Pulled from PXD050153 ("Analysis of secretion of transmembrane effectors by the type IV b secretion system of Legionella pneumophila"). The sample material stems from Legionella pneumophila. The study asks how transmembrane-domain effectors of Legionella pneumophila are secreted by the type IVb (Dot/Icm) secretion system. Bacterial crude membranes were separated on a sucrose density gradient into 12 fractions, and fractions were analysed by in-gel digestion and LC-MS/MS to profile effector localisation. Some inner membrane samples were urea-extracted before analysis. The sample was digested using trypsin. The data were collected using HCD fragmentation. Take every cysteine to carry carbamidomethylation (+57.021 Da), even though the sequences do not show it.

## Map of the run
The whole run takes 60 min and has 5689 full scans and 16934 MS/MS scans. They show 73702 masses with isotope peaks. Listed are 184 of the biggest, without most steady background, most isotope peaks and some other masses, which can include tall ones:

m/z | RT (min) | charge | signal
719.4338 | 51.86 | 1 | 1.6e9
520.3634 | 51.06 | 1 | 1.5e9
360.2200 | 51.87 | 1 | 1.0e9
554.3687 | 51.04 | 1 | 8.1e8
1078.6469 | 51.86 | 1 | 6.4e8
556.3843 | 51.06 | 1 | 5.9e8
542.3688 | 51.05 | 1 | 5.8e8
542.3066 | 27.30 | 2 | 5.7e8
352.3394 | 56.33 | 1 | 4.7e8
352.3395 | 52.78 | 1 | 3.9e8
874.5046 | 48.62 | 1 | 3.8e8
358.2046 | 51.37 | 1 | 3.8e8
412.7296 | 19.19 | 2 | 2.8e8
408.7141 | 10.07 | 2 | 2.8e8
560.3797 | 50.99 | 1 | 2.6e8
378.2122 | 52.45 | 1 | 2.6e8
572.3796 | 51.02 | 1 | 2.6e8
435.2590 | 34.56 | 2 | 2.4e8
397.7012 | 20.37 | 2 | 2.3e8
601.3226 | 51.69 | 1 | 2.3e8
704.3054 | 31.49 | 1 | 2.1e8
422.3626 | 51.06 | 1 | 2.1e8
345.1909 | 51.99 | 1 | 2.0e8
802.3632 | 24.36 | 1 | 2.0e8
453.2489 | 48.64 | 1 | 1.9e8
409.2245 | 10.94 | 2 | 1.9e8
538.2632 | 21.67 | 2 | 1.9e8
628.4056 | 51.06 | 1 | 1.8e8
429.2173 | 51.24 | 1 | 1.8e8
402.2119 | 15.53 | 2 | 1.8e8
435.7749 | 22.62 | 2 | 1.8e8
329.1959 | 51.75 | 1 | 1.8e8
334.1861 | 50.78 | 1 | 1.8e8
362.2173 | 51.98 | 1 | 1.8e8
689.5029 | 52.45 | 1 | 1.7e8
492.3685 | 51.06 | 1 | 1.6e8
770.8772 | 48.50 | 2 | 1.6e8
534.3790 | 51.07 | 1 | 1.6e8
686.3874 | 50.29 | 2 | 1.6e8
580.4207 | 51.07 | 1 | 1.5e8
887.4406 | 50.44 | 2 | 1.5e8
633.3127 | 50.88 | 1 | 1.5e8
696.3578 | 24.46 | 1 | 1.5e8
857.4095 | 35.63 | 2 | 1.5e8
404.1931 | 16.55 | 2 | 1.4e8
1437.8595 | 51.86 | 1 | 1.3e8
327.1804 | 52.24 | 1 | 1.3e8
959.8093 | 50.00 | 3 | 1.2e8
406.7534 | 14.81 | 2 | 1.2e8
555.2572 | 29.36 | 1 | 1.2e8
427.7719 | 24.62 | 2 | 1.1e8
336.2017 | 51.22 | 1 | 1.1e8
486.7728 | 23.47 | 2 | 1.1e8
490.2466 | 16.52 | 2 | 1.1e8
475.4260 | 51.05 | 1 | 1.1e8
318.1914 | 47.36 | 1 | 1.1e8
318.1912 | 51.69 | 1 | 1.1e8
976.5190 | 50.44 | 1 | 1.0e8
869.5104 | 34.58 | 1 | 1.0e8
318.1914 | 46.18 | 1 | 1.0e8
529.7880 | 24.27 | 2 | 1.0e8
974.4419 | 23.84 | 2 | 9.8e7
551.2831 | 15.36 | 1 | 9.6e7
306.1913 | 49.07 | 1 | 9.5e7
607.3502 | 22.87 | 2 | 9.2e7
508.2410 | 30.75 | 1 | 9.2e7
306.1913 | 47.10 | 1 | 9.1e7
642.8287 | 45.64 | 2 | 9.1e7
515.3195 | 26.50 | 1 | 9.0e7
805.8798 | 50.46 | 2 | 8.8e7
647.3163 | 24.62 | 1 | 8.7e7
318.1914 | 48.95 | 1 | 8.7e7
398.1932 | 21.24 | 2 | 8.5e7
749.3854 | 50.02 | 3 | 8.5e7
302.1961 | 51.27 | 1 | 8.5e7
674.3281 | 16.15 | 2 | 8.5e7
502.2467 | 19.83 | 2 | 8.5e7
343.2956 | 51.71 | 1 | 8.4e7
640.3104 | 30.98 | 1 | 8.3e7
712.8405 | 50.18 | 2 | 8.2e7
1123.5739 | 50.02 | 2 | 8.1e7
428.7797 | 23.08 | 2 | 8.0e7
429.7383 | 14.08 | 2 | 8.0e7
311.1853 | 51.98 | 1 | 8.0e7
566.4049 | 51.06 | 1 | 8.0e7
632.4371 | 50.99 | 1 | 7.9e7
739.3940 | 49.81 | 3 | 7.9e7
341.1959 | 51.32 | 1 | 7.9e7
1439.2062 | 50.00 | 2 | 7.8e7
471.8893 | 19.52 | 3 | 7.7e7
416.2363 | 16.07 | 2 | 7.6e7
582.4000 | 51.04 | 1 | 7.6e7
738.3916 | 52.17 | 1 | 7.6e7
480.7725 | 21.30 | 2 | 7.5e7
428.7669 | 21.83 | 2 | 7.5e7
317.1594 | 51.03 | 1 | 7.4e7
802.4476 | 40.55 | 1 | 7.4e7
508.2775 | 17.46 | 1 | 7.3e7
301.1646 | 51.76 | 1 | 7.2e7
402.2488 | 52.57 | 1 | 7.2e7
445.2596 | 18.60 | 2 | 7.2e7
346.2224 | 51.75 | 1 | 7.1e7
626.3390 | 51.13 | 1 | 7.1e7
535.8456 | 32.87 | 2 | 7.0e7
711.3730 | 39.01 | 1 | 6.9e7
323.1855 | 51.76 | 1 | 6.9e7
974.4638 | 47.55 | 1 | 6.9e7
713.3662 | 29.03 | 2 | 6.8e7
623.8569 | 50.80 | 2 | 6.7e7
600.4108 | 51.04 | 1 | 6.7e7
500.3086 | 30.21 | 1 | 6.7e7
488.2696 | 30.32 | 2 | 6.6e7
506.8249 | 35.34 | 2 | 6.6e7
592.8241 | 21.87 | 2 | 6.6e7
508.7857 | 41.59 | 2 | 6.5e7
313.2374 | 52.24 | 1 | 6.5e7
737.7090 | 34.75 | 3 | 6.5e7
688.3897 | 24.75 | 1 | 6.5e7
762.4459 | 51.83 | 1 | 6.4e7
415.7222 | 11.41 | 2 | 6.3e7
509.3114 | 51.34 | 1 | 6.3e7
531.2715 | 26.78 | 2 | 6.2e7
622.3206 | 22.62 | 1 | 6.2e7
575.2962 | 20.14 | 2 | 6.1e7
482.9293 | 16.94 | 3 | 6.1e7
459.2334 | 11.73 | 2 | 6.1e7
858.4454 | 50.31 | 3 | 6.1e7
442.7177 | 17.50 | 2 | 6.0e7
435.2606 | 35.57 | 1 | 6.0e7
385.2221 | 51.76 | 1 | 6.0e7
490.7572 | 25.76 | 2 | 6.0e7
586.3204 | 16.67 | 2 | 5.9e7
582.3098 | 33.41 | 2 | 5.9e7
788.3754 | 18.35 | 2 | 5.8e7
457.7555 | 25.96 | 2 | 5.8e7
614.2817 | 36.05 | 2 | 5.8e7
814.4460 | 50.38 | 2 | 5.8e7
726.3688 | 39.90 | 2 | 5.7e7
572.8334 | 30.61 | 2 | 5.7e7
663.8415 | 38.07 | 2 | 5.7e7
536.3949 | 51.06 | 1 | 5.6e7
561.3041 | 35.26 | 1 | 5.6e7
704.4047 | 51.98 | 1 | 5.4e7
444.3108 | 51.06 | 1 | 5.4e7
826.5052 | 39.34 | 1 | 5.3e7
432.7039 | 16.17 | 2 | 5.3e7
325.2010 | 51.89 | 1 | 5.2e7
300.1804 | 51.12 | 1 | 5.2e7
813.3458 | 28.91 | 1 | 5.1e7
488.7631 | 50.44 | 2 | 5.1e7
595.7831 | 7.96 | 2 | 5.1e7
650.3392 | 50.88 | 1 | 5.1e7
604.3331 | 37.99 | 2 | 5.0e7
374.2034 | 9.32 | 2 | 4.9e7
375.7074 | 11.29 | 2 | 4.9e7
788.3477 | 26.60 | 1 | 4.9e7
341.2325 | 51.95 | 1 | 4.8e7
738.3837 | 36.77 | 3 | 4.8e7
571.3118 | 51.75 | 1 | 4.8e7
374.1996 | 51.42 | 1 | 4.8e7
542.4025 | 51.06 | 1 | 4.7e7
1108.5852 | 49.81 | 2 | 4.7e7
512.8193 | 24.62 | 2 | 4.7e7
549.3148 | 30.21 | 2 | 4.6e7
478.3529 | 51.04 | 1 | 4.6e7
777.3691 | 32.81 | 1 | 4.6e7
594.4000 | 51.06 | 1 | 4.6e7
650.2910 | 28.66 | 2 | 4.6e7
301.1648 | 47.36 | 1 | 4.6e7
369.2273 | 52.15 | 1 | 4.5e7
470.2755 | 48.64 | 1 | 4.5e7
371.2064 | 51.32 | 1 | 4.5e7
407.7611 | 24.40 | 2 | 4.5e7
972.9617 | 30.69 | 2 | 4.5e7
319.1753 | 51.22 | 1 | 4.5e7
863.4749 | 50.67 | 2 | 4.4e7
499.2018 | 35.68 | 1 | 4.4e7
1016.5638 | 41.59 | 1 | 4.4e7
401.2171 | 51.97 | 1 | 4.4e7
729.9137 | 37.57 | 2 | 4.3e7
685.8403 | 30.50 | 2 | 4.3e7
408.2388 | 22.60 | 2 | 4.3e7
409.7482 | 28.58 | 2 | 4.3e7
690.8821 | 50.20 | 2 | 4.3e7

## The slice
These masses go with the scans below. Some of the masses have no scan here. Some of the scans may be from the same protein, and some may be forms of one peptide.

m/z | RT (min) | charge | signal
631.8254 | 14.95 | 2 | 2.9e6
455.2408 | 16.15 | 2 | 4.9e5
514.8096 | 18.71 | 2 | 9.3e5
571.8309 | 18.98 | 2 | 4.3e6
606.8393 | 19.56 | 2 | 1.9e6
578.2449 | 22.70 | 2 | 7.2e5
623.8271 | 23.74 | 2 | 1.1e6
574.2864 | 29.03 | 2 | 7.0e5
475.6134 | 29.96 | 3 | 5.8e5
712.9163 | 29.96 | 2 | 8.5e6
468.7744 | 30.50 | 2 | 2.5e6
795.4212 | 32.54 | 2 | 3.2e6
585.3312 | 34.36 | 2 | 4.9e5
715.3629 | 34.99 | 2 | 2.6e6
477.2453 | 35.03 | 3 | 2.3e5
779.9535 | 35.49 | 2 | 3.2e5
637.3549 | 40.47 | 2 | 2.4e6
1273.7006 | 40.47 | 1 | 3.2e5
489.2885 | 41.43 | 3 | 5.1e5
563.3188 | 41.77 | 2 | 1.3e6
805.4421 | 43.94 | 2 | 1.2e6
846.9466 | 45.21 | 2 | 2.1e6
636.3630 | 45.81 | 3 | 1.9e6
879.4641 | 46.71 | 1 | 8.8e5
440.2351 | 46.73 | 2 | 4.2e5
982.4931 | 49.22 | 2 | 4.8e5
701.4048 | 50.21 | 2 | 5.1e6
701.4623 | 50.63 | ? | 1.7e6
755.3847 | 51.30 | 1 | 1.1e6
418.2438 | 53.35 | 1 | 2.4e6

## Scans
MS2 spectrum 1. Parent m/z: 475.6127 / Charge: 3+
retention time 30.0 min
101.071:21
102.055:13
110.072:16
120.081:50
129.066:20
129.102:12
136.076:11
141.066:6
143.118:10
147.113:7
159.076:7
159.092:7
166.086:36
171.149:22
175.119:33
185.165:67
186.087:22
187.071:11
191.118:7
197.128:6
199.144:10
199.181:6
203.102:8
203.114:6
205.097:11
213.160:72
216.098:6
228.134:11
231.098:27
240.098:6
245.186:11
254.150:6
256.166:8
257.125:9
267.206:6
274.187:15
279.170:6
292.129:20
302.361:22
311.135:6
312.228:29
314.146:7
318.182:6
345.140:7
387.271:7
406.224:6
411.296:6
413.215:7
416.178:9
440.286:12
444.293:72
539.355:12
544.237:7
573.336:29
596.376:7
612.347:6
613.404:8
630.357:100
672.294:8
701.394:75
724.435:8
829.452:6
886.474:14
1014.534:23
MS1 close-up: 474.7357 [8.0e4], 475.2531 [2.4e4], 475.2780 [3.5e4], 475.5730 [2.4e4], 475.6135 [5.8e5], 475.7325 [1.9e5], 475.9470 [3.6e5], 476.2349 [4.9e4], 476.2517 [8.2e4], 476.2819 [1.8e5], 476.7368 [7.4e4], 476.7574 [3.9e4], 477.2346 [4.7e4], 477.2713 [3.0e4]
Assignment: VLVVGAGQAGEGLVR
Certainty: confident
From: Nucleoside-diphosphate sugar epimerase/dehydratase (JBJ86_05080, A0AAN5PG05)
Fragment matches: immonium Q (101.071), immonium E (102.055), int. GA (129.066), int. GE-CO (159.076), int. VV-CO (171.149), y1 (175.119), a2 (185.165), int. GQ (186.087), int. GE (187.071), int. VV (199.144), b2 (213.160), int. VGA (228.134), int. VVG (256.166), int. AGQ (257.125), y2 (274.187), b3 (312.228), int. GAGQ (314.146), y3 (387.271), y8-H2O^2 (406.224), b4 (411.296), y4 (444.293), b6 (539.355), y5 (573.336), b7 (596.376), y6-H2O (612.347), y6 (630.357), y7 (701.394), b8 (724.435), y8 (829.452), y9 (886.474), y11 (1014.534)

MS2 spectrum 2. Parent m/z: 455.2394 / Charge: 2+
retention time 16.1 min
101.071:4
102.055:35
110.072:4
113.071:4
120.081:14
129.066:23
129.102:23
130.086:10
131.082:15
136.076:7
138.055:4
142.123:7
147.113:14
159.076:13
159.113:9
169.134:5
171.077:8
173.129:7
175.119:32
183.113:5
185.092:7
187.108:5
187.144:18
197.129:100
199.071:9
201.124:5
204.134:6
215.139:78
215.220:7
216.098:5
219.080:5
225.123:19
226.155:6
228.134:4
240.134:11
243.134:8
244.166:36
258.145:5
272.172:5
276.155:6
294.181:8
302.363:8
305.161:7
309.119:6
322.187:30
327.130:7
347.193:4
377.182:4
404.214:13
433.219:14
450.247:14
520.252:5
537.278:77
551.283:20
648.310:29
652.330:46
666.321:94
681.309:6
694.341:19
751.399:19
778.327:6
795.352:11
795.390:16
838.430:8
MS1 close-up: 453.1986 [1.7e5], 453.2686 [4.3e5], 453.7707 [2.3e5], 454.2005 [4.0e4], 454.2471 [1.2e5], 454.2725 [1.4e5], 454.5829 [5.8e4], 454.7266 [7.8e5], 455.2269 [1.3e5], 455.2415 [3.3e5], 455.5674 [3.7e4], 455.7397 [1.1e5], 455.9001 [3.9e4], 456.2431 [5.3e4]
Assignment: ASVTFGAEK
Certainty: confident
From: Nucleoside-diphosphate sugar epimerase/dehydratase (JBJ86_05080, A0AAN5PG05)
Fragment matches: immonium E (102.055), immonium F (120.081), y1-H2O (129.102), y1-NH3 (130.086), a2 (131.082), y1 (147.113), b2 (159.076), b3-H2O (240.134), b3 (258.145), y2 (276.155), y3 (347.193), y4 (404.214), y5 (551.283), y6 (652.330), y7 (751.399), y8 (838.430)

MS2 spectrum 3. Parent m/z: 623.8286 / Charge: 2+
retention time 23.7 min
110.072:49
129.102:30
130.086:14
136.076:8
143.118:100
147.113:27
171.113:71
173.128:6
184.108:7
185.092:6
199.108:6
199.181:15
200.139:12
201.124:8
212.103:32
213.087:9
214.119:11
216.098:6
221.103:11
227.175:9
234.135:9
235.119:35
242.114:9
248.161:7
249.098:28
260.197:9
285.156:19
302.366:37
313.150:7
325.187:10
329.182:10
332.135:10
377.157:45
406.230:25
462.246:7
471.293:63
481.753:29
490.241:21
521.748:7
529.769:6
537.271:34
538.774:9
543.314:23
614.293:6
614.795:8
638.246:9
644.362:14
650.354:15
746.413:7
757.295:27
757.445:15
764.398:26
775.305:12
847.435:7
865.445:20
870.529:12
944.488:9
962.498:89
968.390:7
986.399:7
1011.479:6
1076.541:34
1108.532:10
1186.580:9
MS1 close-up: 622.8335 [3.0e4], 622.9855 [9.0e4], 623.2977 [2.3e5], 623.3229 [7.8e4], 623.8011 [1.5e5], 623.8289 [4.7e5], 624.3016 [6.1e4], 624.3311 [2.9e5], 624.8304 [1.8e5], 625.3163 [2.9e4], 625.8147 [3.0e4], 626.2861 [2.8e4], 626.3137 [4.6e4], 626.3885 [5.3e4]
Assignment: AVNPTNIMGTTK
Certainty: confident
From: Nucleoside-diphosphate sugar epimerase/dehydratase (JBJ86_05080, A0AAN5PG05)
Fragment matches: y1-H2O (129.102), y1-NH3 (130.086), a2 (143.118), y1 (147.113), b2 (171.113), int. NP-CO (184.108), int. PT (199.108), int. NP (212.103), int. VN (214.119), int. TN (216.098), y2 (248.161), b3 (285.156), int. NPT (313.150), int. TNI (329.182), y4 (406.230), y9^2 (481.753), y10-H2O^2 (529.769), y5 (537.271), y10^2 (538.774), int. PTNIMG (614.293), y6 (650.354), y7 (764.398), y8-H2O (847.435), y8 (865.445), y9-H2O (944.488), y9 (962.498), y10 (1076.541)
Likely interfering peptide: HPDFYDPNIK (2+, m/z 623.30): b2 (235.119), y2 (260.197), y4 (471.293), b6 (775.305), b8 (986.399), y8 (1011.479), y9 (1108.532)

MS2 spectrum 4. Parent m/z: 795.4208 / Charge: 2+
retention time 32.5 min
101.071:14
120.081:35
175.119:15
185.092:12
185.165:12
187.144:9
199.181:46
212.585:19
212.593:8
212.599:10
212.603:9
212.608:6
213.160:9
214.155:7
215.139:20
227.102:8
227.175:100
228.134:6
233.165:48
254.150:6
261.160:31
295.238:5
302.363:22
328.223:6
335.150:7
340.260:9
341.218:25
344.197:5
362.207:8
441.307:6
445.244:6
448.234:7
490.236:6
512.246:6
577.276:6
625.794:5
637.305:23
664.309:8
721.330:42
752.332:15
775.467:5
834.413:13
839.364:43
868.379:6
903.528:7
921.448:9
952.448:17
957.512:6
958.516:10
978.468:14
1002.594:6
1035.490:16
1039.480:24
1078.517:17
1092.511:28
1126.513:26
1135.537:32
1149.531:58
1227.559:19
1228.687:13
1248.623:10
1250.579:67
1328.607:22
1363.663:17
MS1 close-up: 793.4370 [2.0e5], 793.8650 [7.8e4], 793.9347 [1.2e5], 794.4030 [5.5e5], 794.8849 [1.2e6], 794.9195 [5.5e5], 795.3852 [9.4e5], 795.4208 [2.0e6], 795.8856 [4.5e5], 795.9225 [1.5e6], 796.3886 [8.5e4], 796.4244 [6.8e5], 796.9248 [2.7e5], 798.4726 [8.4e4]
Assignment: ILITGGGGSIGSELCR
Certainty: confident
From: Nucleoside-diphosphate sugar epimerase/dehydratase (JBJ86_05080, A0AAN5PG05)
Fragment matches: y1 (175.119), int. IT-CO (187.144), a2 (199.181), int. IT (215.139), b2 (227.175), int. LIT (328.223), y2 (335.150), b3 (340.260), b4 (441.307), y3 (448.234), y4 (577.276), y13^2 (625.794), y5 (664.309), y6 (721.330), y7 (834.413), y8 (921.448), y9 (978.468), y10 (1035.490), y11 (1092.511), y12 (1149.531), y13 (1250.579), y14 (1363.663)
Likely interfering peptide: FLTTSSLSDFNNSR (2+, m/z 794.88): b2 (261.160), b3 (362.207), y4 (490.236), y5 (637.305), y6 (752.332), y7 (839.364), y8 (952.448), y9 (1039.480), y10 (1126.513), y11 (1227.559), y12 (1328.607)

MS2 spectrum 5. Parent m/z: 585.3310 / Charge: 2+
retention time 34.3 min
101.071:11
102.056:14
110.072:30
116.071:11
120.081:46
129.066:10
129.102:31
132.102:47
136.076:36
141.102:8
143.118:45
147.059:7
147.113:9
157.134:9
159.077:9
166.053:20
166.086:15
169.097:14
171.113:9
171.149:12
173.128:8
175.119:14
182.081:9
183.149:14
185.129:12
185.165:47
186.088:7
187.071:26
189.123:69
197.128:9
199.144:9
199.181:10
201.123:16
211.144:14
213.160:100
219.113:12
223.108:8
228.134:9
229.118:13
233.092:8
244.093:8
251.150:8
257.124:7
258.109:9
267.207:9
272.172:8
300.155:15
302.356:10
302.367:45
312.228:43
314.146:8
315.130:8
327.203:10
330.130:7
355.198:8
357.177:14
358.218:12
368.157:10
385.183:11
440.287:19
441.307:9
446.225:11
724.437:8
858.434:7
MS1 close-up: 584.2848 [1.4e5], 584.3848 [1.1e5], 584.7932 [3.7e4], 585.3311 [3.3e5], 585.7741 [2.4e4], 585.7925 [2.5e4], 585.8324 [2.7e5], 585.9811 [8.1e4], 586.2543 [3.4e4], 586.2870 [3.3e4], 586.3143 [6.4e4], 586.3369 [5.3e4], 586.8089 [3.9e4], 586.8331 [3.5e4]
Against scan 1, this peptide measures about 255.17 Da lighter. Shared peaks include scan 1's b2, b3 and b8. Moved by the same mass: that scan's y3 to 132.102 (y1 here), y4 to 189.123 (y2 here), y7 to 446.225 (y5 here).
Assignment: VLVVGAGQAGEGL
Certainty: leaning
From: Nucleoside-diphosphate sugar epimerase/dehydratase (JBJ86_05080, A0AAN5PG05), if the peptide is right
Fragment matches: immonium Q (101.071), immonium E (102.056), y1 (132.102), y2-H2O (171.113), a2 (185.165), int. GAG (186.088), y2 (189.123), b2 (213.160), int. VGA (228.134), int. GEG (244.093), int. AGQ (257.124), int. AGE (258.109), y3-H2O (300.155), b3 (312.228), int. GAGQ (314.146), int. AGEG (315.130), int. VVGA (327.203), y4-H2O (357.177), y5 (446.225), b8 (724.437), y10 (858.434)

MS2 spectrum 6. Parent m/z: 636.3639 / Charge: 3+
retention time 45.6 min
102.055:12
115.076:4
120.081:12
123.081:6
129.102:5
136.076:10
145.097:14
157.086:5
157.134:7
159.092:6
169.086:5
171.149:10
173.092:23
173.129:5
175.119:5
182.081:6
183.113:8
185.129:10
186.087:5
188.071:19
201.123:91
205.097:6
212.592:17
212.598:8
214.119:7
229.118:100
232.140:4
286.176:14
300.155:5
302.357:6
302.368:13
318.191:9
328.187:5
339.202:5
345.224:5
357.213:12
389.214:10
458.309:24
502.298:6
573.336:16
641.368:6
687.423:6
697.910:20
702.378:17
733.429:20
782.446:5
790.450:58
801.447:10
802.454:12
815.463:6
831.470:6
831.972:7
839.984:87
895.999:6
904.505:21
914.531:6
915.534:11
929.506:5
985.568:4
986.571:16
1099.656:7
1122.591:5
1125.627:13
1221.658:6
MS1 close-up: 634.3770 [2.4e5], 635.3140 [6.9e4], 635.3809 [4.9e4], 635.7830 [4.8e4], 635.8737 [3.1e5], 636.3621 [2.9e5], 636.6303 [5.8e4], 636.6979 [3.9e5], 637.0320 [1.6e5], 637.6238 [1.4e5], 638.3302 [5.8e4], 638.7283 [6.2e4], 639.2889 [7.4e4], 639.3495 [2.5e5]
Assignment: VEVNALRPVNIEDLLGR
Certainty: confident
From: Nucleoside-diphosphate sugar epimerase/dehydratase (JBJ86_05080, A0AAN5PG05)
Fragment matches: immonium E (102.055), int. AL-CO (157.134), y1 (175.119), int. AL (185.129), int. NA (186.087), a2 (201.123), int. VN (214.119), b2 (229.118), y2 (232.140), b3 (328.187), y3 (345.224), y4 (458.309), y5 (573.336), y11^2 (641.368), y12^2 (697.910), y6 (702.378), y13^2 (733.429), b7 (782.446), y14^2 (790.450), y7 (815.463), y15-NH3^2 (831.470), y15-NH3^2 M+1 (831.972), y15^2 (839.984), y16-NH3^2 (895.999), y16^2 (904.505), y8 (929.506), y10 (1125.627)

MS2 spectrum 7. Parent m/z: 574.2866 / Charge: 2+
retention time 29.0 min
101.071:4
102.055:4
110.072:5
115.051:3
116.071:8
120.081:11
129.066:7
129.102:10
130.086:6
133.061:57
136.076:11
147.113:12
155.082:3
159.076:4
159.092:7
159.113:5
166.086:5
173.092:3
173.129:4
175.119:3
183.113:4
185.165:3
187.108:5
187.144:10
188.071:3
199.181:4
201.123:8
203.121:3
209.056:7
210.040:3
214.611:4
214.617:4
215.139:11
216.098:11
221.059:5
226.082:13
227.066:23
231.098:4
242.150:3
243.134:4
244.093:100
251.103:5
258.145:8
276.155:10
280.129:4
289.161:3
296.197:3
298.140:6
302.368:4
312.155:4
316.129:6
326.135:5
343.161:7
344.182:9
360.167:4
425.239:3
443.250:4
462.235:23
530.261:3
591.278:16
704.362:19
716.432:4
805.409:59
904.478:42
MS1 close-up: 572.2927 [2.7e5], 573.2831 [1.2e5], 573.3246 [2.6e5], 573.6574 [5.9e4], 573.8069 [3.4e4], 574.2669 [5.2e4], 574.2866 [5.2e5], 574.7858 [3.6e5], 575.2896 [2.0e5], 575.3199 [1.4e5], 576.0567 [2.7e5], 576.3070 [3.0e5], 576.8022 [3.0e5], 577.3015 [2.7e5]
Assignment: DQVTLEWEK
Certainty: confident
From: Nucleoside-diphosphate sugar epimerase/dehydratase (JBJ86_05080, A0AAN5PG05)
Fragment matches: immonium Q (101.071), immonium E (102.055), y1-H2O (129.102), y1-NH3 (130.086), y1 (147.113), immonium W (159.092), int. VT-CO (173.129), int. VT-H2O (183.113), int. TL-CO (187.144), int. VT (201.123), int. TL (215.139), a2 (216.098), b2-H2O (226.082), b2-NH3 (227.066), int. LE (243.134), b2 (244.093), y2-H2O (258.145), y2 (276.155), int. EW (316.129), b3-NH3 (326.135), b3 (343.161), int. TLE (344.182), int. VTLE (443.250), y3 (462.235), int. TLEW (530.261), y4 (591.278), y5 (704.362), y6 (805.409), y7 (904.478)

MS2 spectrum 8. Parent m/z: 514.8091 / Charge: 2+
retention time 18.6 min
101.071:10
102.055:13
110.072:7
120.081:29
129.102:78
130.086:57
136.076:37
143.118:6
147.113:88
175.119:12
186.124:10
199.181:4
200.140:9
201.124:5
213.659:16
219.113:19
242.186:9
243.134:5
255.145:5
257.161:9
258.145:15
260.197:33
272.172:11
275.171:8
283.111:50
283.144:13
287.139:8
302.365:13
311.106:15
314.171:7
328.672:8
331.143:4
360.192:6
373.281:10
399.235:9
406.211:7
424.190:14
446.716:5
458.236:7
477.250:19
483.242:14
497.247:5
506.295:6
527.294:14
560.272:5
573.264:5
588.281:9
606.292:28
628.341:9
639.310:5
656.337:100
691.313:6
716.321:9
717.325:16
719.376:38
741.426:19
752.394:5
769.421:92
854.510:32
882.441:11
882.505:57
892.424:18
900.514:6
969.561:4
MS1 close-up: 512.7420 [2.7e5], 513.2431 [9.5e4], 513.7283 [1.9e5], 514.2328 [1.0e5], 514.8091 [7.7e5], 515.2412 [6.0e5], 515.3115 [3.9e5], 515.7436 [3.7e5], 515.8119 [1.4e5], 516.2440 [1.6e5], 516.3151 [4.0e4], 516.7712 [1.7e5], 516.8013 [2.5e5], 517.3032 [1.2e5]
Assignment: RIEQELLK
Certainty: confident
From: Nucleoside-diphosphate sugar epimerase/dehydratase (JBJ86_05080, A0AAN5PG05)
Fragment matches: immonium Q (101.071), immonium E (102.055), y1-H2O (129.102), y1-NH3 (130.086), y1 (147.113), y2-H2O (242.186), int. IE (243.134), b4-H2O^2 (255.145), y2 (260.197), b5^2 (328.672), y3 (373.281), b3 (399.235), precursor-NH3^2 (506.295), b4 (527.294), a5 (628.341), b5-NH3 (639.310), b5 (656.337), a6 (741.426), b6-NH3 (752.394), b6 (769.421), a7 (854.510), b7 (882.505)

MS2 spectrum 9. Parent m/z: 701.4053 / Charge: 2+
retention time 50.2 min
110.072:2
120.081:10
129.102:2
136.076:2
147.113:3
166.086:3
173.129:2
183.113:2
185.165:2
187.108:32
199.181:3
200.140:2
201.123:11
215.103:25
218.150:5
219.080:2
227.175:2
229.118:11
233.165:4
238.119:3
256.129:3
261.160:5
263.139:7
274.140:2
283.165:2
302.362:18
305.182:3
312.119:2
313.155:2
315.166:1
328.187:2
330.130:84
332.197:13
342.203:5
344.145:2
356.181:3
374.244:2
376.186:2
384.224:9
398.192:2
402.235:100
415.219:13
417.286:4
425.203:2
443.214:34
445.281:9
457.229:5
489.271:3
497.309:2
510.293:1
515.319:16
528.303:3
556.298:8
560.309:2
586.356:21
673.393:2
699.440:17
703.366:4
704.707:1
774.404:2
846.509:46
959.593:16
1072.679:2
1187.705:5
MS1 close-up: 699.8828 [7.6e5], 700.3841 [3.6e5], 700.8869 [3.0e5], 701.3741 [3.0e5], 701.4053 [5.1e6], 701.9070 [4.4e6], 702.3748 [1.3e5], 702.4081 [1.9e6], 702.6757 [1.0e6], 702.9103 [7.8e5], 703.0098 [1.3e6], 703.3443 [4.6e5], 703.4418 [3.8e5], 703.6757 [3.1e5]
Assignment: DVDLIFIAIPSAK
Certainty: confident
From: Nucleoside-diphosphate sugar epimerase/dehydratase (JBJ86_05080, A0AAN5PG05)
Fragment matches: immonium F (120.081), y1-H2O (129.102), y1 (147.113), a2 (187.108), int. LI-CO (199.181), y2-H2O (200.140), y2-NH3 (201.123), b2 (215.103), y2 (218.150), int. LI (227.175), int. DL (229.118), int. IF-CO (233.165), int. PSA-H2O (238.119), int. PSA (256.129), int. IF (261.160), y3 (305.182), b3-H2O (312.119), int. VDL (328.187), b3 (330.130), int. FIA (332.197), int. DLI (342.203), int. LIF (374.244), y4-H2O (384.224), y4 (402.235), a4 (415.219), b4-H2O (425.203), b4 (443.214), int. IFIA (445.281), int. DLIF (489.271), y5-H2O (497.309), y5 (515.319), a5 (528.303), b5 (556.298), y6 (586.356), y7 (699.440), b6 (703.366), y8 (846.509), y9 (959.593), y10 (1072.679), y11 (1187.705)

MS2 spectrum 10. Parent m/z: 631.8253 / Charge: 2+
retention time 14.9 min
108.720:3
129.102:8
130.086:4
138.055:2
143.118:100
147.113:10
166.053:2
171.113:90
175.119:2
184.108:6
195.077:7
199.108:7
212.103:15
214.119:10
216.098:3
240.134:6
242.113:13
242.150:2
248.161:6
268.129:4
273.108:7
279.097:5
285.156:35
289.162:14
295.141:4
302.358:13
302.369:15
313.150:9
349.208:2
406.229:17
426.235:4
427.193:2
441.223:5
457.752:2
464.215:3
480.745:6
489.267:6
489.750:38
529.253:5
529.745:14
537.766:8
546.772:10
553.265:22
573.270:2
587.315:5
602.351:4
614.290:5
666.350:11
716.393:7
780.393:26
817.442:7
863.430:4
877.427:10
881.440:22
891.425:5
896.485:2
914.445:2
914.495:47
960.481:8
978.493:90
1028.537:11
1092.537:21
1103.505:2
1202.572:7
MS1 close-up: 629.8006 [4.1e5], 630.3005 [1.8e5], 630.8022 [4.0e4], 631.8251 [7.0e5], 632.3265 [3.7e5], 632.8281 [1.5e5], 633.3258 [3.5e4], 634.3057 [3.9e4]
Relative to scan 3, the neutral mass is about 15.99 Da heavier. Shared peaks include scan 3's b2, b3, y1, y2 and y4. Shifted by that mass: scan 3's y5 to 553.265, y6 to 666.350, y7 to 780.393, y8 to 881.440, y9 to 978.493.
Assignment: AVNPTNIM(ox)GTTK
Certainty: confident
From: Nucleoside-diphosphate sugar epimerase/dehydratase (JBJ86_05080, A0AAN5PG05)
Fragment matches: y1-H2O (129.102), y1-NH3 (130.086), a2 (143.118), y1 (147.113), b2 (171.113), int. NP-CO (184.108), int. PT (199.108), int. NP (212.103), int. VN (214.119), int. TN (216.098), y2 (248.161), b3-NH3 (268.129), b3 (285.156), int. NPT-H2O (295.141), int. NPT (313.150), y3 (349.208), y4 (406.229), int. PTNI (426.235), int. NPTN (427.193), y8^2 (441.223), y9-CH4SO^2 (457.752), y9-H2O^2 (480.745), y5-CH4SO (489.267), y9^2 (489.750), y10-H2O^2 (537.766), y10^2 (546.772), y5 (553.265), int. PTNIM(ox) (573.270), y6-CH4SO (602.351), y6 (666.350), y7-CH4SO (716.393), y7 (780.393), y8-CH4SO (817.442), y8-H2O (863.430), y8 (881.440), b9 (914.445), y9-CH4SO (914.495), y9-H2O (960.481), y9 (978.493), y10-CH4SO (1028.537), y10 (1092.537)

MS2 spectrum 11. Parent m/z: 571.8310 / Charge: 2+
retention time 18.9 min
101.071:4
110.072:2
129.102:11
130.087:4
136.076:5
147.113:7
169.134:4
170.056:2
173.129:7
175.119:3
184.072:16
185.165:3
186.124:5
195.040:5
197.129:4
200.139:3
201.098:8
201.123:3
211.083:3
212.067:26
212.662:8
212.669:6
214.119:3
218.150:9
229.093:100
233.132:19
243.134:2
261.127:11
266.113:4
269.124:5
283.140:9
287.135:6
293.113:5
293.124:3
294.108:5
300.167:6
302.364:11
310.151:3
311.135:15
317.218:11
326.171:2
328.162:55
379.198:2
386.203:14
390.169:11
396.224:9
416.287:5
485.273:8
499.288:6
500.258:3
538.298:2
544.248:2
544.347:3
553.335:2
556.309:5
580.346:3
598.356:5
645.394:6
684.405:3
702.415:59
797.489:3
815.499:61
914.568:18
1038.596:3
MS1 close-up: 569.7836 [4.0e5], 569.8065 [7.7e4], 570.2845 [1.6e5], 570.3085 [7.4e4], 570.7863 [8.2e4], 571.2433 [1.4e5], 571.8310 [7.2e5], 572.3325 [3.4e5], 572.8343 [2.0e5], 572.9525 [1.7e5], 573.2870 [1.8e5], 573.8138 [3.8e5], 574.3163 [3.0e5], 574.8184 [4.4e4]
Assignment: NNVIGTQVVAK
Certainty: confident
From: Nucleoside-diphosphate sugar epimerase/dehydratase (JBJ86_05080, A0AAN5PG05)
Fragment matches: immonium Q (101.071), y1-H2O (129.102), y1-NH3 (130.087), y1 (147.113), int. NV-CO (186.124), y2-H2O (200.139), a2 (201.098), y2-NH3 (201.123), b2-H2O (211.083), b2-NH3 (212.067), int. NV (214.119), y2 (218.150), b2 (229.093), int. GTQ-H2O (269.124), int. GTQ (287.135), a3 (300.167), b3-H2O (310.151), b3-NH3 (311.135), y3 (317.218), b3 (328.162), int. GTQV (386.203), y4 (416.287), y5 (544.347), y6 (645.394), y7-H2O (684.405), y7 (702.415), y8-H2O (797.489), y8 (815.499), y9 (914.568)

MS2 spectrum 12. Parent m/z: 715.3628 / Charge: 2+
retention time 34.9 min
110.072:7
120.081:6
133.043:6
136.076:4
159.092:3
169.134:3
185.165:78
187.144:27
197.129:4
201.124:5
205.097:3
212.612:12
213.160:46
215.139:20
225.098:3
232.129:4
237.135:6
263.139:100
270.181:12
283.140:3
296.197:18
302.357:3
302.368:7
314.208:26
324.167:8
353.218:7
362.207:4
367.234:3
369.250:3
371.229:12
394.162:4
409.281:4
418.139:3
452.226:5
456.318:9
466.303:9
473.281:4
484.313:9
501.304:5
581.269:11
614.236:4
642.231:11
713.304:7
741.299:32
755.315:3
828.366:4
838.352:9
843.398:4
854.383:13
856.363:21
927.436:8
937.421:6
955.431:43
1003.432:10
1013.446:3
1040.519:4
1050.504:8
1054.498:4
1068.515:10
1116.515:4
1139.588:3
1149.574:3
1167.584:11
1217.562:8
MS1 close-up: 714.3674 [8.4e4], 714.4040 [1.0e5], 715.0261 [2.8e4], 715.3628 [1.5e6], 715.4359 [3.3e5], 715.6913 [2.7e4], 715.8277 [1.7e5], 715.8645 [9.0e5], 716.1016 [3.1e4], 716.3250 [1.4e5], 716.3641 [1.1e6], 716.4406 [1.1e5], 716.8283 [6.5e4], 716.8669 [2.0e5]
Assignment: IVTLCEQSHVPF
Certainty: confident
From: Nucleoside-diphosphate sugar epimerase/dehydratase (JBJ86_05080, A0AAN5PG05)
Fragment matches: immonium H (110.072), immonium F (120.081), immonium C(cam) (133.043), int. VP-CO (169.134), a2 (185.165), int. TL-CO (187.144), int. VP (197.129), int. VT (201.124), b2 (213.160), int. TL (215.139), int. SH (225.098), int. HV (237.135), y2 (263.139), b3-H2O (296.197), b3 (314.208), int. SHV (324.167), y3 (362.207), b4-H2O (409.281), int. CEQ (418.139), int. QSHV (452.226), y7 (843.398), y8 (1003.432), a9 (1040.519), b9-H2O (1050.504), b9 (1068.515), y9 (1116.515), a10 (1139.588), b10-H2O (1149.574), b10 (1167.584), y10 (1217.562)

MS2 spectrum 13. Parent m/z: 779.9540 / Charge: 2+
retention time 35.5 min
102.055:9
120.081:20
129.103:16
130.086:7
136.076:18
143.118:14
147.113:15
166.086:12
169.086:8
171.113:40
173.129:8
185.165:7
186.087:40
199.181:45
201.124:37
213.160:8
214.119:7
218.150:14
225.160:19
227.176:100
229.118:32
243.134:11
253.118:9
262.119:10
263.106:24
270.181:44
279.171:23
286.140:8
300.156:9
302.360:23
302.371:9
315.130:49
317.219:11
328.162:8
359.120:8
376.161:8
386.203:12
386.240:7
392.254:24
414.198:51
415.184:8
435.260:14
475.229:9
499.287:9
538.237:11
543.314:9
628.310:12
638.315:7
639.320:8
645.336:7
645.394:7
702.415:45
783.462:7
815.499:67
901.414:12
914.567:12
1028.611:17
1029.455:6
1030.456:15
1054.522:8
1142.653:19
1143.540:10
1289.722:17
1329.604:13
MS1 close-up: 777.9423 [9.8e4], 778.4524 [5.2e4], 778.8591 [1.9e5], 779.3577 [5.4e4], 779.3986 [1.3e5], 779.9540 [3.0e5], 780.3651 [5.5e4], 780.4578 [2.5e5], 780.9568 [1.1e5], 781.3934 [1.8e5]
Relative to scan 11, the neutral mass is about 416.25 Da heavier. Shared peaks include scan 11's y1, y2, y3, y6, y7, y8 and y9. Moved by the same mass: scan 11's b2 to 645.336 (b6 here).
Assignment: VAVFNNVIGTQVVAK
Certainty: confident
From: Nucleoside-diphosphate sugar epimerase/dehydratase (JBJ86_05080, A0AAN5PG05)
Fragment matches: immonium F (120.081), y1-H2O (129.103), y1-NH3 (130.086), a2 (143.118), y1 (147.113), b2 (171.113), y2-NH3 (201.124), y2 (218.150), b3 (270.181), y3 (317.219), int. NNV (328.162), int. FNN (376.161), int. GTQV (386.203), int. VFNN (475.229), b6-NH3 (628.310), b6 (645.336), y6 (645.394), y7 (702.415), y8 (815.499), y9 (914.567), y10 (1028.611), y11 (1142.653), y12 (1289.722)

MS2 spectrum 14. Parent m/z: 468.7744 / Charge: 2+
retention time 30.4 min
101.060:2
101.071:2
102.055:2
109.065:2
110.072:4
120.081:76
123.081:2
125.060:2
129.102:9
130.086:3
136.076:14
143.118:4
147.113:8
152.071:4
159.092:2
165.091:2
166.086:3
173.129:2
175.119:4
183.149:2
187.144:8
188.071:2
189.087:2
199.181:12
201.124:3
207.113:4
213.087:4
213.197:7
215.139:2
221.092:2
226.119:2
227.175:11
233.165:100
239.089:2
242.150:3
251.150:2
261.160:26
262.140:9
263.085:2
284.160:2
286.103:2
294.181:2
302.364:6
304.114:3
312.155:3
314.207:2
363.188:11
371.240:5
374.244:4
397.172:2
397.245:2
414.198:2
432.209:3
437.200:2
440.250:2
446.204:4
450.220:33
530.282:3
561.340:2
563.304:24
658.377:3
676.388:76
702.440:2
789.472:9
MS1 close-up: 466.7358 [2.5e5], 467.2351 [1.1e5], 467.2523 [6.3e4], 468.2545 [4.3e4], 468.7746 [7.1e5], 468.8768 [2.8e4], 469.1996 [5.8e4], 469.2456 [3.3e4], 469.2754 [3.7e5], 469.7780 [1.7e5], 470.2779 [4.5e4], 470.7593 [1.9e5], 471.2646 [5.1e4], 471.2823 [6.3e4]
Assignment: FILISTDK
Certainty: confident
From: Nucleoside-diphosphate sugar epimerase/dehydratase (JBJ86_05080, A0AAN5PG05)
Fragment matches: immonium F (120.081), y1-H2O (129.102), y1-NH3 (130.086), y1 (147.113), int. IS-CO (173.129), int. ST (189.087), int. IL-CO (199.181), int. IS (201.124), int. IL (227.175), a2 (233.165), b2 (261.160), y2 (262.140), int. STD-H2O (286.103), int. STD (304.114), int. LIS (314.207), y3 (363.188), b3 (374.244), y4-H2O (432.209), y4 (450.220), y5 (563.304), y6-H2O (658.377), y6 (676.388), y7 (789.472)

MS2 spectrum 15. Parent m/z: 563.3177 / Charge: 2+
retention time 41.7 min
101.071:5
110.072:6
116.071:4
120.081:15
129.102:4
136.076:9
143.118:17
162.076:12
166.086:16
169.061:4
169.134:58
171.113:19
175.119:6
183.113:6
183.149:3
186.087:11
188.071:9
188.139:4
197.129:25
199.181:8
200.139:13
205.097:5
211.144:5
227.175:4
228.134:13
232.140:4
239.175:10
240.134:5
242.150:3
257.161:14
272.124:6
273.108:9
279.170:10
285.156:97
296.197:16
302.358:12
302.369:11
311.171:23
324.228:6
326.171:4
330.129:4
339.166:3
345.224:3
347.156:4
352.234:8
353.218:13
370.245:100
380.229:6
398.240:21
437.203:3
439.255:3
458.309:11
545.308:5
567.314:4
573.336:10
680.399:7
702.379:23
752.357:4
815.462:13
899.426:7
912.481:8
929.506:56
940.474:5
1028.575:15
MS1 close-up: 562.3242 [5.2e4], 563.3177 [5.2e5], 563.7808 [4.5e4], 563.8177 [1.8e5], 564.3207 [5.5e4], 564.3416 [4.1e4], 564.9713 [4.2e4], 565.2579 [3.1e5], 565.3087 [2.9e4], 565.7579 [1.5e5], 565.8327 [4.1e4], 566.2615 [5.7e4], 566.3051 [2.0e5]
Relative to scan 6, the neutral mass is about 781.45 Da lighter. Shared peaks include that scan's y1, y2, y3, y4, y5, y6, y7 and y8.
Assignment: PVNIEDLLGR
Certainty: confident
From: Nucleoside-diphosphate sugar epimerase/dehydratase (JBJ86_05080, A0AAN5PG05)
Fragment matches: a2 (169.134), y1 (175.119), b2 (197.129), y2 (232.140), b3 (311.171), y3 (345.224), y4 (458.309), y5 (573.336), y6 (702.379), y7 (815.462), y8-NH3 (912.481), y8 (929.506), y9 (1028.575)

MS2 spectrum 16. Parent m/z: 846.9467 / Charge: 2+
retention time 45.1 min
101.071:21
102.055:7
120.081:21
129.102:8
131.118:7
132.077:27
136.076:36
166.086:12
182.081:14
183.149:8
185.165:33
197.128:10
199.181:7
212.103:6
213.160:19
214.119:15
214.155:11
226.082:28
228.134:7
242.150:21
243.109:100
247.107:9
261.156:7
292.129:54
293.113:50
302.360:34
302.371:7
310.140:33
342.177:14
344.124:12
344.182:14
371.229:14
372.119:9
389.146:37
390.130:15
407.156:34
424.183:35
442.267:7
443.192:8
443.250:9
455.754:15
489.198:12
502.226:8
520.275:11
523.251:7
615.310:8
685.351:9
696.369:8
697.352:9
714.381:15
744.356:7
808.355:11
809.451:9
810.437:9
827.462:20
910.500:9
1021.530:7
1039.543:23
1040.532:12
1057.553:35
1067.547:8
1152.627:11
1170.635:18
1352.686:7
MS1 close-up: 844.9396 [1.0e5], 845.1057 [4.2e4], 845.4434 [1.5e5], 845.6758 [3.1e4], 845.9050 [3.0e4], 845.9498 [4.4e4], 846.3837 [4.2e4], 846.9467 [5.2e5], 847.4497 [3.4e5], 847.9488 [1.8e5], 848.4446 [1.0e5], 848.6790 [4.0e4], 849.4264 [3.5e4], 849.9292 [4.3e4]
Assignment: VLGTTNQITELVNQY
Certainty: confident
From: Nucleoside-diphosphate sugar epimerase/dehydratase (JBJ86_05080, A0AAN5PG05)
Fragment matches: immonium Q (101.071), immonium E (102.055), immonium Y (136.076), y1 (182.081), a2 (185.165), b2 (213.160), int. VN (214.119), int. QI-CO (214.155), int. QI (242.150), int. NQ (243.109), y2-H2O (292.129), y2-NH3 (293.113), y2 (310.140), int. VNQ (342.177), int. ITE (344.182), b4 (371.229), y3-NH3 (407.156), y3 (424.183), int. TELV (443.250), y4 (523.251), b7-H2O (696.369), b7-NH3 (697.352), b7 (714.381), b8-H2O (809.451), b8-NH3 (810.437), b8 (827.462), b9-H2O (910.500), b10-H2O (1039.543), b10-NH3 (1040.532), b10 (1057.553), b11-H2O (1152.627), b11 (1170.635)

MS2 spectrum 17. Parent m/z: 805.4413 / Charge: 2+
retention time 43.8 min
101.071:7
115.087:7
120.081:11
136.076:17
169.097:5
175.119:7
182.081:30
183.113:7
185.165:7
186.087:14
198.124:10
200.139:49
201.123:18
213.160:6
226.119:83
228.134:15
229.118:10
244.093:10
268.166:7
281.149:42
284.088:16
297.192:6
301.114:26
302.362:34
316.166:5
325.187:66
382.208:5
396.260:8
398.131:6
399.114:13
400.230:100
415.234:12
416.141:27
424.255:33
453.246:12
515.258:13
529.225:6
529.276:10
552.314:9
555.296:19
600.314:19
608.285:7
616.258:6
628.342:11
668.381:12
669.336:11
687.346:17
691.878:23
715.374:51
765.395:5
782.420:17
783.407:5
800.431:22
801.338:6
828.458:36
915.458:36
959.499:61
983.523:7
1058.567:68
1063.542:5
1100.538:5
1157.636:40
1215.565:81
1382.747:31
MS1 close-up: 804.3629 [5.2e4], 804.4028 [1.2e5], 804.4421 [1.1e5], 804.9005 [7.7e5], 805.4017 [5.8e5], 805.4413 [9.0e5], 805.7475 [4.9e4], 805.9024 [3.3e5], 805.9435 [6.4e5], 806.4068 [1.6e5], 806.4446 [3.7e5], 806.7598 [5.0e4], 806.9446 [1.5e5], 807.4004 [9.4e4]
Assignment: NLPQVVMISIDPQR
Certainty: confident
From: SCO family protein (JBK99_08200, A0A129L5N8)
Fragment matches: immonium Q (101.071), y1 (175.119), int. IS-H2O (183.113), int. PQ-CO (198.124), a2 (200.139), int. IS (201.123), int. PQ (226.119), b2 (228.134), int. ID (229.118), a3 (297.192), b3 (325.187), y3 (400.230), int. PQVV (424.255), b4 (453.246), y4 (515.258), b5 (552.314), int. PQVVM (555.296), y5 (628.342), int. PQVVMI (668.381), y12^2 (691.878), y6 (715.374), b7-NH3 (765.395), b7 (782.420), y7 (828.458), y8 (959.499), y9 (1058.567), y10 (1157.636), y12 (1382.747)

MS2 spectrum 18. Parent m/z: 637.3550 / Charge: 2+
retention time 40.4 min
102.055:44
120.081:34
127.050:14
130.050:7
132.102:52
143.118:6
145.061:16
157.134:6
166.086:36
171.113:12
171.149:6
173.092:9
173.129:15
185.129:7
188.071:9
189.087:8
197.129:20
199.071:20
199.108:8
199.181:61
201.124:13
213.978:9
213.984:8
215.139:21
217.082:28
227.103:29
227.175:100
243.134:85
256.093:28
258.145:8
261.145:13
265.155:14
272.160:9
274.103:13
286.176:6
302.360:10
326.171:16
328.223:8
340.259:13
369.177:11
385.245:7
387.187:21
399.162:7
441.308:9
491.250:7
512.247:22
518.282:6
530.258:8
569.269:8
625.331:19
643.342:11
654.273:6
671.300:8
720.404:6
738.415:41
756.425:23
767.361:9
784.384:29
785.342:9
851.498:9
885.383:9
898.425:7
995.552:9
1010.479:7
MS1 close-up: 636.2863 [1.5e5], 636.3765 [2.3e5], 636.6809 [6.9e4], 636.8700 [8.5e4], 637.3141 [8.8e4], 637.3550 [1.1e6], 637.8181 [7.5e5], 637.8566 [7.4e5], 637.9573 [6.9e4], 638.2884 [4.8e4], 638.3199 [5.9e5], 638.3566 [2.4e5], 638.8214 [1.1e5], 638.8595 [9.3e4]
Relative to scan 4, the neutral mass is about 316.13 Da lighter. Recurring here: that scan's b2, b3 and b4. Moved by the same mass: that scan's y3 to 132.102 (y1 here), y4 to 261.145 (y2 here), y7 to 518.282 (y5 here).
Assignment: ILITGGGGSIGSEL
Certainty: fairly confident
From: Nucleoside-diphosphate sugar epimerase/dehydratase (JBJ86_05080, A0AAN5PG05)
Fragment matches: immonium E (102.055), y1 (132.102), a2 (199.181), b2 (227.175), y2-H2O (243.134), int. GSE-H2O (256.093), int. GSI (258.145), y2 (261.145), int. ITG (272.160), int. GSE (274.103), int. LIT (328.223), b3 (340.259), int. LITG (385.245), y4-H2O (387.187), b4 (441.308), y5 (518.282), b9-H2O (738.415), b9 (756.425), b10-H2O (851.498), b12-H2O (995.552)

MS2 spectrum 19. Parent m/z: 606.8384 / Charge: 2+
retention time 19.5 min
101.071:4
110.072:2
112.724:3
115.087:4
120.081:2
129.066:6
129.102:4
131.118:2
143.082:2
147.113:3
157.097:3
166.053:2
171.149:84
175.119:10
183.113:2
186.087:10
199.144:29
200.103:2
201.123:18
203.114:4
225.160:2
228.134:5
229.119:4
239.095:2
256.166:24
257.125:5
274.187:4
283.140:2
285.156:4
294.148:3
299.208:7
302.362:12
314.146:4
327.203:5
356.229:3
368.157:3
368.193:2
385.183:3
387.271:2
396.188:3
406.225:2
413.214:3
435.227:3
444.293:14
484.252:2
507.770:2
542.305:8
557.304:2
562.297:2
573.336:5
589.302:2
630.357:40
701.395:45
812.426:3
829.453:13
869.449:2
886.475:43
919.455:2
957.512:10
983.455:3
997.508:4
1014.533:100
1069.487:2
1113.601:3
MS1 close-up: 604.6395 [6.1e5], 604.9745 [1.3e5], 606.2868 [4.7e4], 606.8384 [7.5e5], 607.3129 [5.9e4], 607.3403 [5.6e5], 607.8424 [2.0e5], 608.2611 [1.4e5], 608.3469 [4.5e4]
Relative to scan 1, the neutral mass is about 212.15 Da lighter. The peaks in common include that scan's y3, y4, y5, y6, y7, y8, y9 and y11. Shifted by that mass: that scan's b4 to 199.144 (b2 here), b6 to 327.203 (b4 here).
Assignment: VVGAGQAGEGLVR
Certainty: confident
From: Nucleoside-diphosphate sugar epimerase/dehydratase (JBJ86_05080, A0AAN5PG05)
Fragment matches: immonium Q (101.071), int. GA (129.066), int. VG-CO (129.102), int. VG (157.097), a2 (171.149), y1 (175.119), int. GQ (186.087), b2 (199.144), int. QA (200.103), int. VGA (228.134), b3 (256.166), int. AGQ (257.125), y2 (274.187), int. VGAG (285.156), a4 (299.208), int. GAGQ (314.146), b4 (327.203), y3 (387.271), y8-H2O^2 (406.225), y9-NH3^2 (435.227), y4 (444.293), y11^2 (507.770), y12^2 (557.304), y5 (573.336), y6 (630.357), y7 (701.395), y8-NH3 (812.426), y8 (829.453), y9-NH3 (869.449), y9 (886.475), y10 (957.512), y11-NH3 (997.508), y11 (1014.533), y12 (1113.601)

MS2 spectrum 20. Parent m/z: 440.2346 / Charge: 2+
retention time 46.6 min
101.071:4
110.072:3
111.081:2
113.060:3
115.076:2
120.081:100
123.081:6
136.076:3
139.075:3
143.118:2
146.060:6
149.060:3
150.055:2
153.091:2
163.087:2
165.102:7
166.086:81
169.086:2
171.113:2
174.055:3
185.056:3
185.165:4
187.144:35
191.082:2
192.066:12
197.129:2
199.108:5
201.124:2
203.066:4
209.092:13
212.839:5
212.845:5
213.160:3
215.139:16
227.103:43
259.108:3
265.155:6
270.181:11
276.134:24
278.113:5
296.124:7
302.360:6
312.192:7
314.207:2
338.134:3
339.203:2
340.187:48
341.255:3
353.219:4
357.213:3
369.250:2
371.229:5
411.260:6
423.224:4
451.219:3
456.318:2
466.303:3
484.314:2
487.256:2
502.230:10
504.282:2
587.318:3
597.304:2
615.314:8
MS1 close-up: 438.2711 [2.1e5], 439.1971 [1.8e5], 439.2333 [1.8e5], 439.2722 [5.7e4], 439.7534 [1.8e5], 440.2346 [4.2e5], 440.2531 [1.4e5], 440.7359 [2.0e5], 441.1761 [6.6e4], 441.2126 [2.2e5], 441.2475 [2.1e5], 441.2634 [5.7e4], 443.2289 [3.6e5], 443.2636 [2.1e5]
Assignment: FQPEIVF
Certainty: fairly confident
From: Nucleoside-diphosphate sugar epimerase/dehydratase (JBJ86_05080, A0AAN5PG05)
Fragment matches: immonium Q (101.071), immonium F (120.081), y1 (166.086), b2-NH3 (259.108), y2 (265.155), b2 (276.134), int. PEI (340.187), b4 (502.230), a5 (587.318), b5-H2O (597.304), b5 (615.314)

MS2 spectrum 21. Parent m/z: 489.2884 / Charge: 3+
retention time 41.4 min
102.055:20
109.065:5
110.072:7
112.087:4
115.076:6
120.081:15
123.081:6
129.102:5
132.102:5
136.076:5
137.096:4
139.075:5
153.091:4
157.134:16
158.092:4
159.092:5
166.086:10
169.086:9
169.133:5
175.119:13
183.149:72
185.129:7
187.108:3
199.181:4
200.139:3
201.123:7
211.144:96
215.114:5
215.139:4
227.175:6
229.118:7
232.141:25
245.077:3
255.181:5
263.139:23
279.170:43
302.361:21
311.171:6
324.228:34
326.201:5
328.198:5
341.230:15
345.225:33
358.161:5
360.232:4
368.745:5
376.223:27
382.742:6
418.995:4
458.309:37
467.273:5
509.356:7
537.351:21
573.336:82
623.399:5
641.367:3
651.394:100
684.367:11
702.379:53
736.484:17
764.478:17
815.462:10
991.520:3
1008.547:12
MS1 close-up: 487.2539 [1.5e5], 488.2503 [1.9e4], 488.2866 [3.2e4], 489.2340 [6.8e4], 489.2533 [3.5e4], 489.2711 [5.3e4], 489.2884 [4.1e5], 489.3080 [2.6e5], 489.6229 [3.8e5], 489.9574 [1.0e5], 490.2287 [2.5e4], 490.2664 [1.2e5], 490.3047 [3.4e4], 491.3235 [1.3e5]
Relative to scan 15, this peptide measures about 340.22 Da heavier. Recurring here: that scan's y1, y2, y3, y4, y5, y6 and y7. Moved by the same mass: scan 15's b2 to 537.351 (b5 here), b3 to 651.394 (b6 here).
Assignment: ALRPVNIEDLLGR
Certainty: confident
From: Nucleoside-diphosphate sugar epimerase/dehydratase (JBJ86_05080, A0AAN5PG05)
Fragment matches: immonium E (102.055), immonium R-NH3 (112.087), a2 (157.134), y1-NH3 (158.092), y1 (175.119), b2 (185.129), int. LL-CO (199.181), int. DL-CO (201.123), y2-NH3 (215.114), int. LL (227.175), int. DL (229.118), y2 (232.141), int. ED (245.077), int. PVN (311.171), b6^2 (326.201), y3-NH3 (328.198), b3 (341.230), y3 (345.225), int. IED (358.161), b7^2 (382.742), y4 (458.309), int. RPVN (467.273), a5 (509.356), b5 (537.351), y5 (573.336), a6 (623.399), y11^2 (641.367), b6 (651.394), y6-H2O (684.367), y6 (702.379), a7 (736.484), b7 (764.478), y7 (815.462), b9-NH3 (991.520), b9 (1008.547)

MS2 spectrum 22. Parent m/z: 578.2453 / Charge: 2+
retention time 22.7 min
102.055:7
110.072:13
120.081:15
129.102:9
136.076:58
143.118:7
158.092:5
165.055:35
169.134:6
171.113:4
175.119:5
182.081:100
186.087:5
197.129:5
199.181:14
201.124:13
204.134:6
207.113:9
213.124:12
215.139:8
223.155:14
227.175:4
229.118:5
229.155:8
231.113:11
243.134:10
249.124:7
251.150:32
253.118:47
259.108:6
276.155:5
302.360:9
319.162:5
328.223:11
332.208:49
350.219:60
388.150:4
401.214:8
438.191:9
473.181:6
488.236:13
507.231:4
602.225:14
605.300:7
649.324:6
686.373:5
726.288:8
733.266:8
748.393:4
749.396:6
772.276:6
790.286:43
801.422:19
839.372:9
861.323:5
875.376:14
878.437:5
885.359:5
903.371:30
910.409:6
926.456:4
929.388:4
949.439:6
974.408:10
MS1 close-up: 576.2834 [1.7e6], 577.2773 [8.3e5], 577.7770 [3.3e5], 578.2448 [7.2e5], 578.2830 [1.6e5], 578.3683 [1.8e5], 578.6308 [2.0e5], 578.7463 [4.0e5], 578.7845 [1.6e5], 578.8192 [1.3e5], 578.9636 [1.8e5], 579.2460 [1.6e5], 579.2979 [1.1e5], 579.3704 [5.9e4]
Assignment: SM(ox)THEMGIAY
Certainty: confident
From: SCO family protein (JBK99_08200, A0A129L5N8)
Fragment matches: immonium E (102.055), immonium H (110.072), immonium Y (136.076), y1 (182.081), y2 (253.118), b4 (473.181), b5 (602.225), b7-CH4SO (726.288), b6 (733.266), b7-H2O (772.276), b7 (790.286), b8-CH4SO (839.372), a8 (875.376), b8-H2O (885.359), b8 (903.371), b9-CH4SO (910.409), b9 (974.408)

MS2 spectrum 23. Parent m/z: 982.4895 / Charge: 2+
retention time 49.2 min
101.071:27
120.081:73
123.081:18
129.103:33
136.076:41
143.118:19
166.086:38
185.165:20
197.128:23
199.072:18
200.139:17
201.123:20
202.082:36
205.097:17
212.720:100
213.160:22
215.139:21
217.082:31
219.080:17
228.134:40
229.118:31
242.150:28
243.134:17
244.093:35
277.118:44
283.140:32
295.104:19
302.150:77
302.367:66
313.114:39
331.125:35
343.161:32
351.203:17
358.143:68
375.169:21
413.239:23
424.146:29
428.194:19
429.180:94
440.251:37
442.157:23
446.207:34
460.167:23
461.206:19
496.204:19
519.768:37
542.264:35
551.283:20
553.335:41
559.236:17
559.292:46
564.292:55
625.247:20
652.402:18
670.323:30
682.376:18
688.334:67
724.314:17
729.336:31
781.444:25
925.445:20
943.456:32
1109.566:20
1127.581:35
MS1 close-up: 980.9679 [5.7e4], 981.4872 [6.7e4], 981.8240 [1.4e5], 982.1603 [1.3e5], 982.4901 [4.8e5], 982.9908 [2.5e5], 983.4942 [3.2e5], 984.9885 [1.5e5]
Assignment: QVM(ox)ALEPASIAIVENSEF
Certainty: confident
From: Nucleoside-diphosphate sugar epimerase/dehydratase (JBJ86_05080, A0AAN5PG05)
Fragment matches: a1 (101.071), immonium F (120.081), y1 (166.086), a2 (200.139), b2 (228.134), y2-H2O (277.118), int. ENS-H2O (313.114), int. ENS (331.125), int. VEN (343.161), b3-NH3 (358.143), b3 (375.169), int. AIVE (413.239), b4-H2O (428.194), b4-NH3 (429.180), int. PASIA (440.251), b4 (446.207), int. ENSE (460.167), int. M(ox)ALE (461.206), y4 (496.204), b5-NH3 (542.264), int. PASIAI (553.335), b5 (559.292), y5 (625.247), b6-H2O (670.323), b6 (688.334), y6 (724.314), b9-H2O (925.445), b9 (943.456), b11-H2O (1109.566), b11 (1127.581)

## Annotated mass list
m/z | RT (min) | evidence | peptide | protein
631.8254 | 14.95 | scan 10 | AVNPTNIM(ox)GTTK | Nucleoside-diphosphate sugar epimerase/dehydratase (A0AAN5PG05)
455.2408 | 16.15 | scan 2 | ASVTFGAEK | Nucleoside-diphosphate sugar epimerase/dehydratase (A0AAN5PG05)
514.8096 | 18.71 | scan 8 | RIEQELLK | Nucleoside-diphosphate sugar epimerase/dehydratase (A0AAN5PG05)
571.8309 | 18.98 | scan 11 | NNVIGTQVVAK | Nucleoside-diphosphate sugar epimerase/dehydratase (A0AAN5PG05)
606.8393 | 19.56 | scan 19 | VVGAGQAGEGLVR | Nucleoside-diphosphate sugar epimerase/dehydratase (A0AAN5PG05)
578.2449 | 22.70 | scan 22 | SM(ox)THEMGIAY | SCO family protein (A0A129L5N8)
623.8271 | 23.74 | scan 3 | AVNPTNIMGTTK | Nucleoside-diphosphate sugar epimerase/dehydratase (A0AAN5PG05)
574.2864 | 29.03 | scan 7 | DQVTLEWEK | Nucleoside-diphosphate sugar epimerase/dehydratase (A0AAN5PG05)
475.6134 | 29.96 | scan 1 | VLVVGAGQAGEGLVR | Nucleoside-diphosphate sugar epimerase/dehydratase (A0AAN5PG05)
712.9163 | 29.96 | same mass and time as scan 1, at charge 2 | VLVVGAGQAGEGLVR | Nucleoside-diphosphate sugar epimerase/dehydratase (A0AAN5PG05)
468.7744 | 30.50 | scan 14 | FILISTDK | Nucleoside-diphosphate sugar epimerase/dehydratase (A0AAN5PG05)
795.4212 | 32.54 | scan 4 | ILITGGGGSIGSELCR | Nucleoside-diphosphate sugar epimerase/dehydratase (A0AAN5PG05)
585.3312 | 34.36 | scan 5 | VLVVGAGQAGEGL (uncertain) | Nucleoside-diphosphate sugar epimerase/dehydratase (A0AAN5PG05), if the peptide is right
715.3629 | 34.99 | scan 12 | IVTLCEQSHVPF | Nucleoside-diphosphate sugar epimerase/dehydratase (A0AAN5PG05)
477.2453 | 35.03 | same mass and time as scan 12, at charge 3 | IVTLCEQSHVPF | Nucleoside-diphosphate sugar epimerase/dehydratase (A0AAN5PG05)
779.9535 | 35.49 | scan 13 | VAVFNNVIGTQVVAK | Nucleoside-diphosphate sugar epimerase/dehydratase (A0AAN5PG05)
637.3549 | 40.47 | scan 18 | ILITGGGGSIGSEL | Nucleoside-diphosphate sugar epimerase/dehydratase (A0AAN5PG05)
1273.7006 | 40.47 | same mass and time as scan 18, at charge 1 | ILITGGGGSIGSEL | Nucleoside-diphosphate sugar epimerase/dehydratase (A0AAN5PG05)
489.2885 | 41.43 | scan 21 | ALRPVNIEDLLGR | Nucleoside-diphosphate sugar epimerase/dehydratase (A0AAN5PG05)
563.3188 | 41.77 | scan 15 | PVNIEDLLGR | Nucleoside-diphosphate sugar epimerase/dehydratase (A0AAN5PG05)
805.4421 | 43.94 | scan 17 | NLPQVVMISIDPQR | SCO family protein (A0A129L5N8)
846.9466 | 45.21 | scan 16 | VLGTTNQITELVNQY | Nucleoside-diphosphate sugar epimerase/dehydratase (A0AAN5PG05)
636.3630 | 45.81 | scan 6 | VEVNALRPVNIEDLLGR | Nucleoside-diphosphate sugar epimerase/dehydratase (A0AAN5PG05)
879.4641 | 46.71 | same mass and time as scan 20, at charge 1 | FQPEIVF | Nucleoside-diphosphate sugar epimerase/dehydratase (A0AAN5PG05)
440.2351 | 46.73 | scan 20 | FQPEIVF | Nucleoside-diphosphate sugar epimerase/dehydratase (A0AAN5PG05)
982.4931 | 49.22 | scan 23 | QVM(ox)ALEPASIAIVENSEF | Nucleoside-diphosphate sugar epimerase/dehydratase (A0AAN5PG05)
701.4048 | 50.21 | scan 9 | DVDLIFIAIPSAK | Nucleoside-diphosphate sugar epimerase/dehydratase (A0AAN5PG05)
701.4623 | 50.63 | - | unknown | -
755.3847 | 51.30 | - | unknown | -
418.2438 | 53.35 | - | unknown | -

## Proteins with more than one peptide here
- Scans 1, 2, 3, 4, 6, 7, 8, 9, 10, 11, 12, 13, 14, 15, 16, 18, 19, 20, 21 and 23: 19 peptides of Nucleoside-diphosphate sugar epimerase/dehydratase (JBJ86_05080, A0AAN5PG05). These scans cover residues 157-171, 201-228, 235-246, 260-285, 295-328, 332-339, 366-372 and 389-432 of its 625 residues. Scan 5 may belong here too.
- Scans 17 and 22: 2 peptides of SCO family protein (JBK99_08200, A0A129L5N8). These scans cover residues 109-122 and 151-160 of its 213 residues.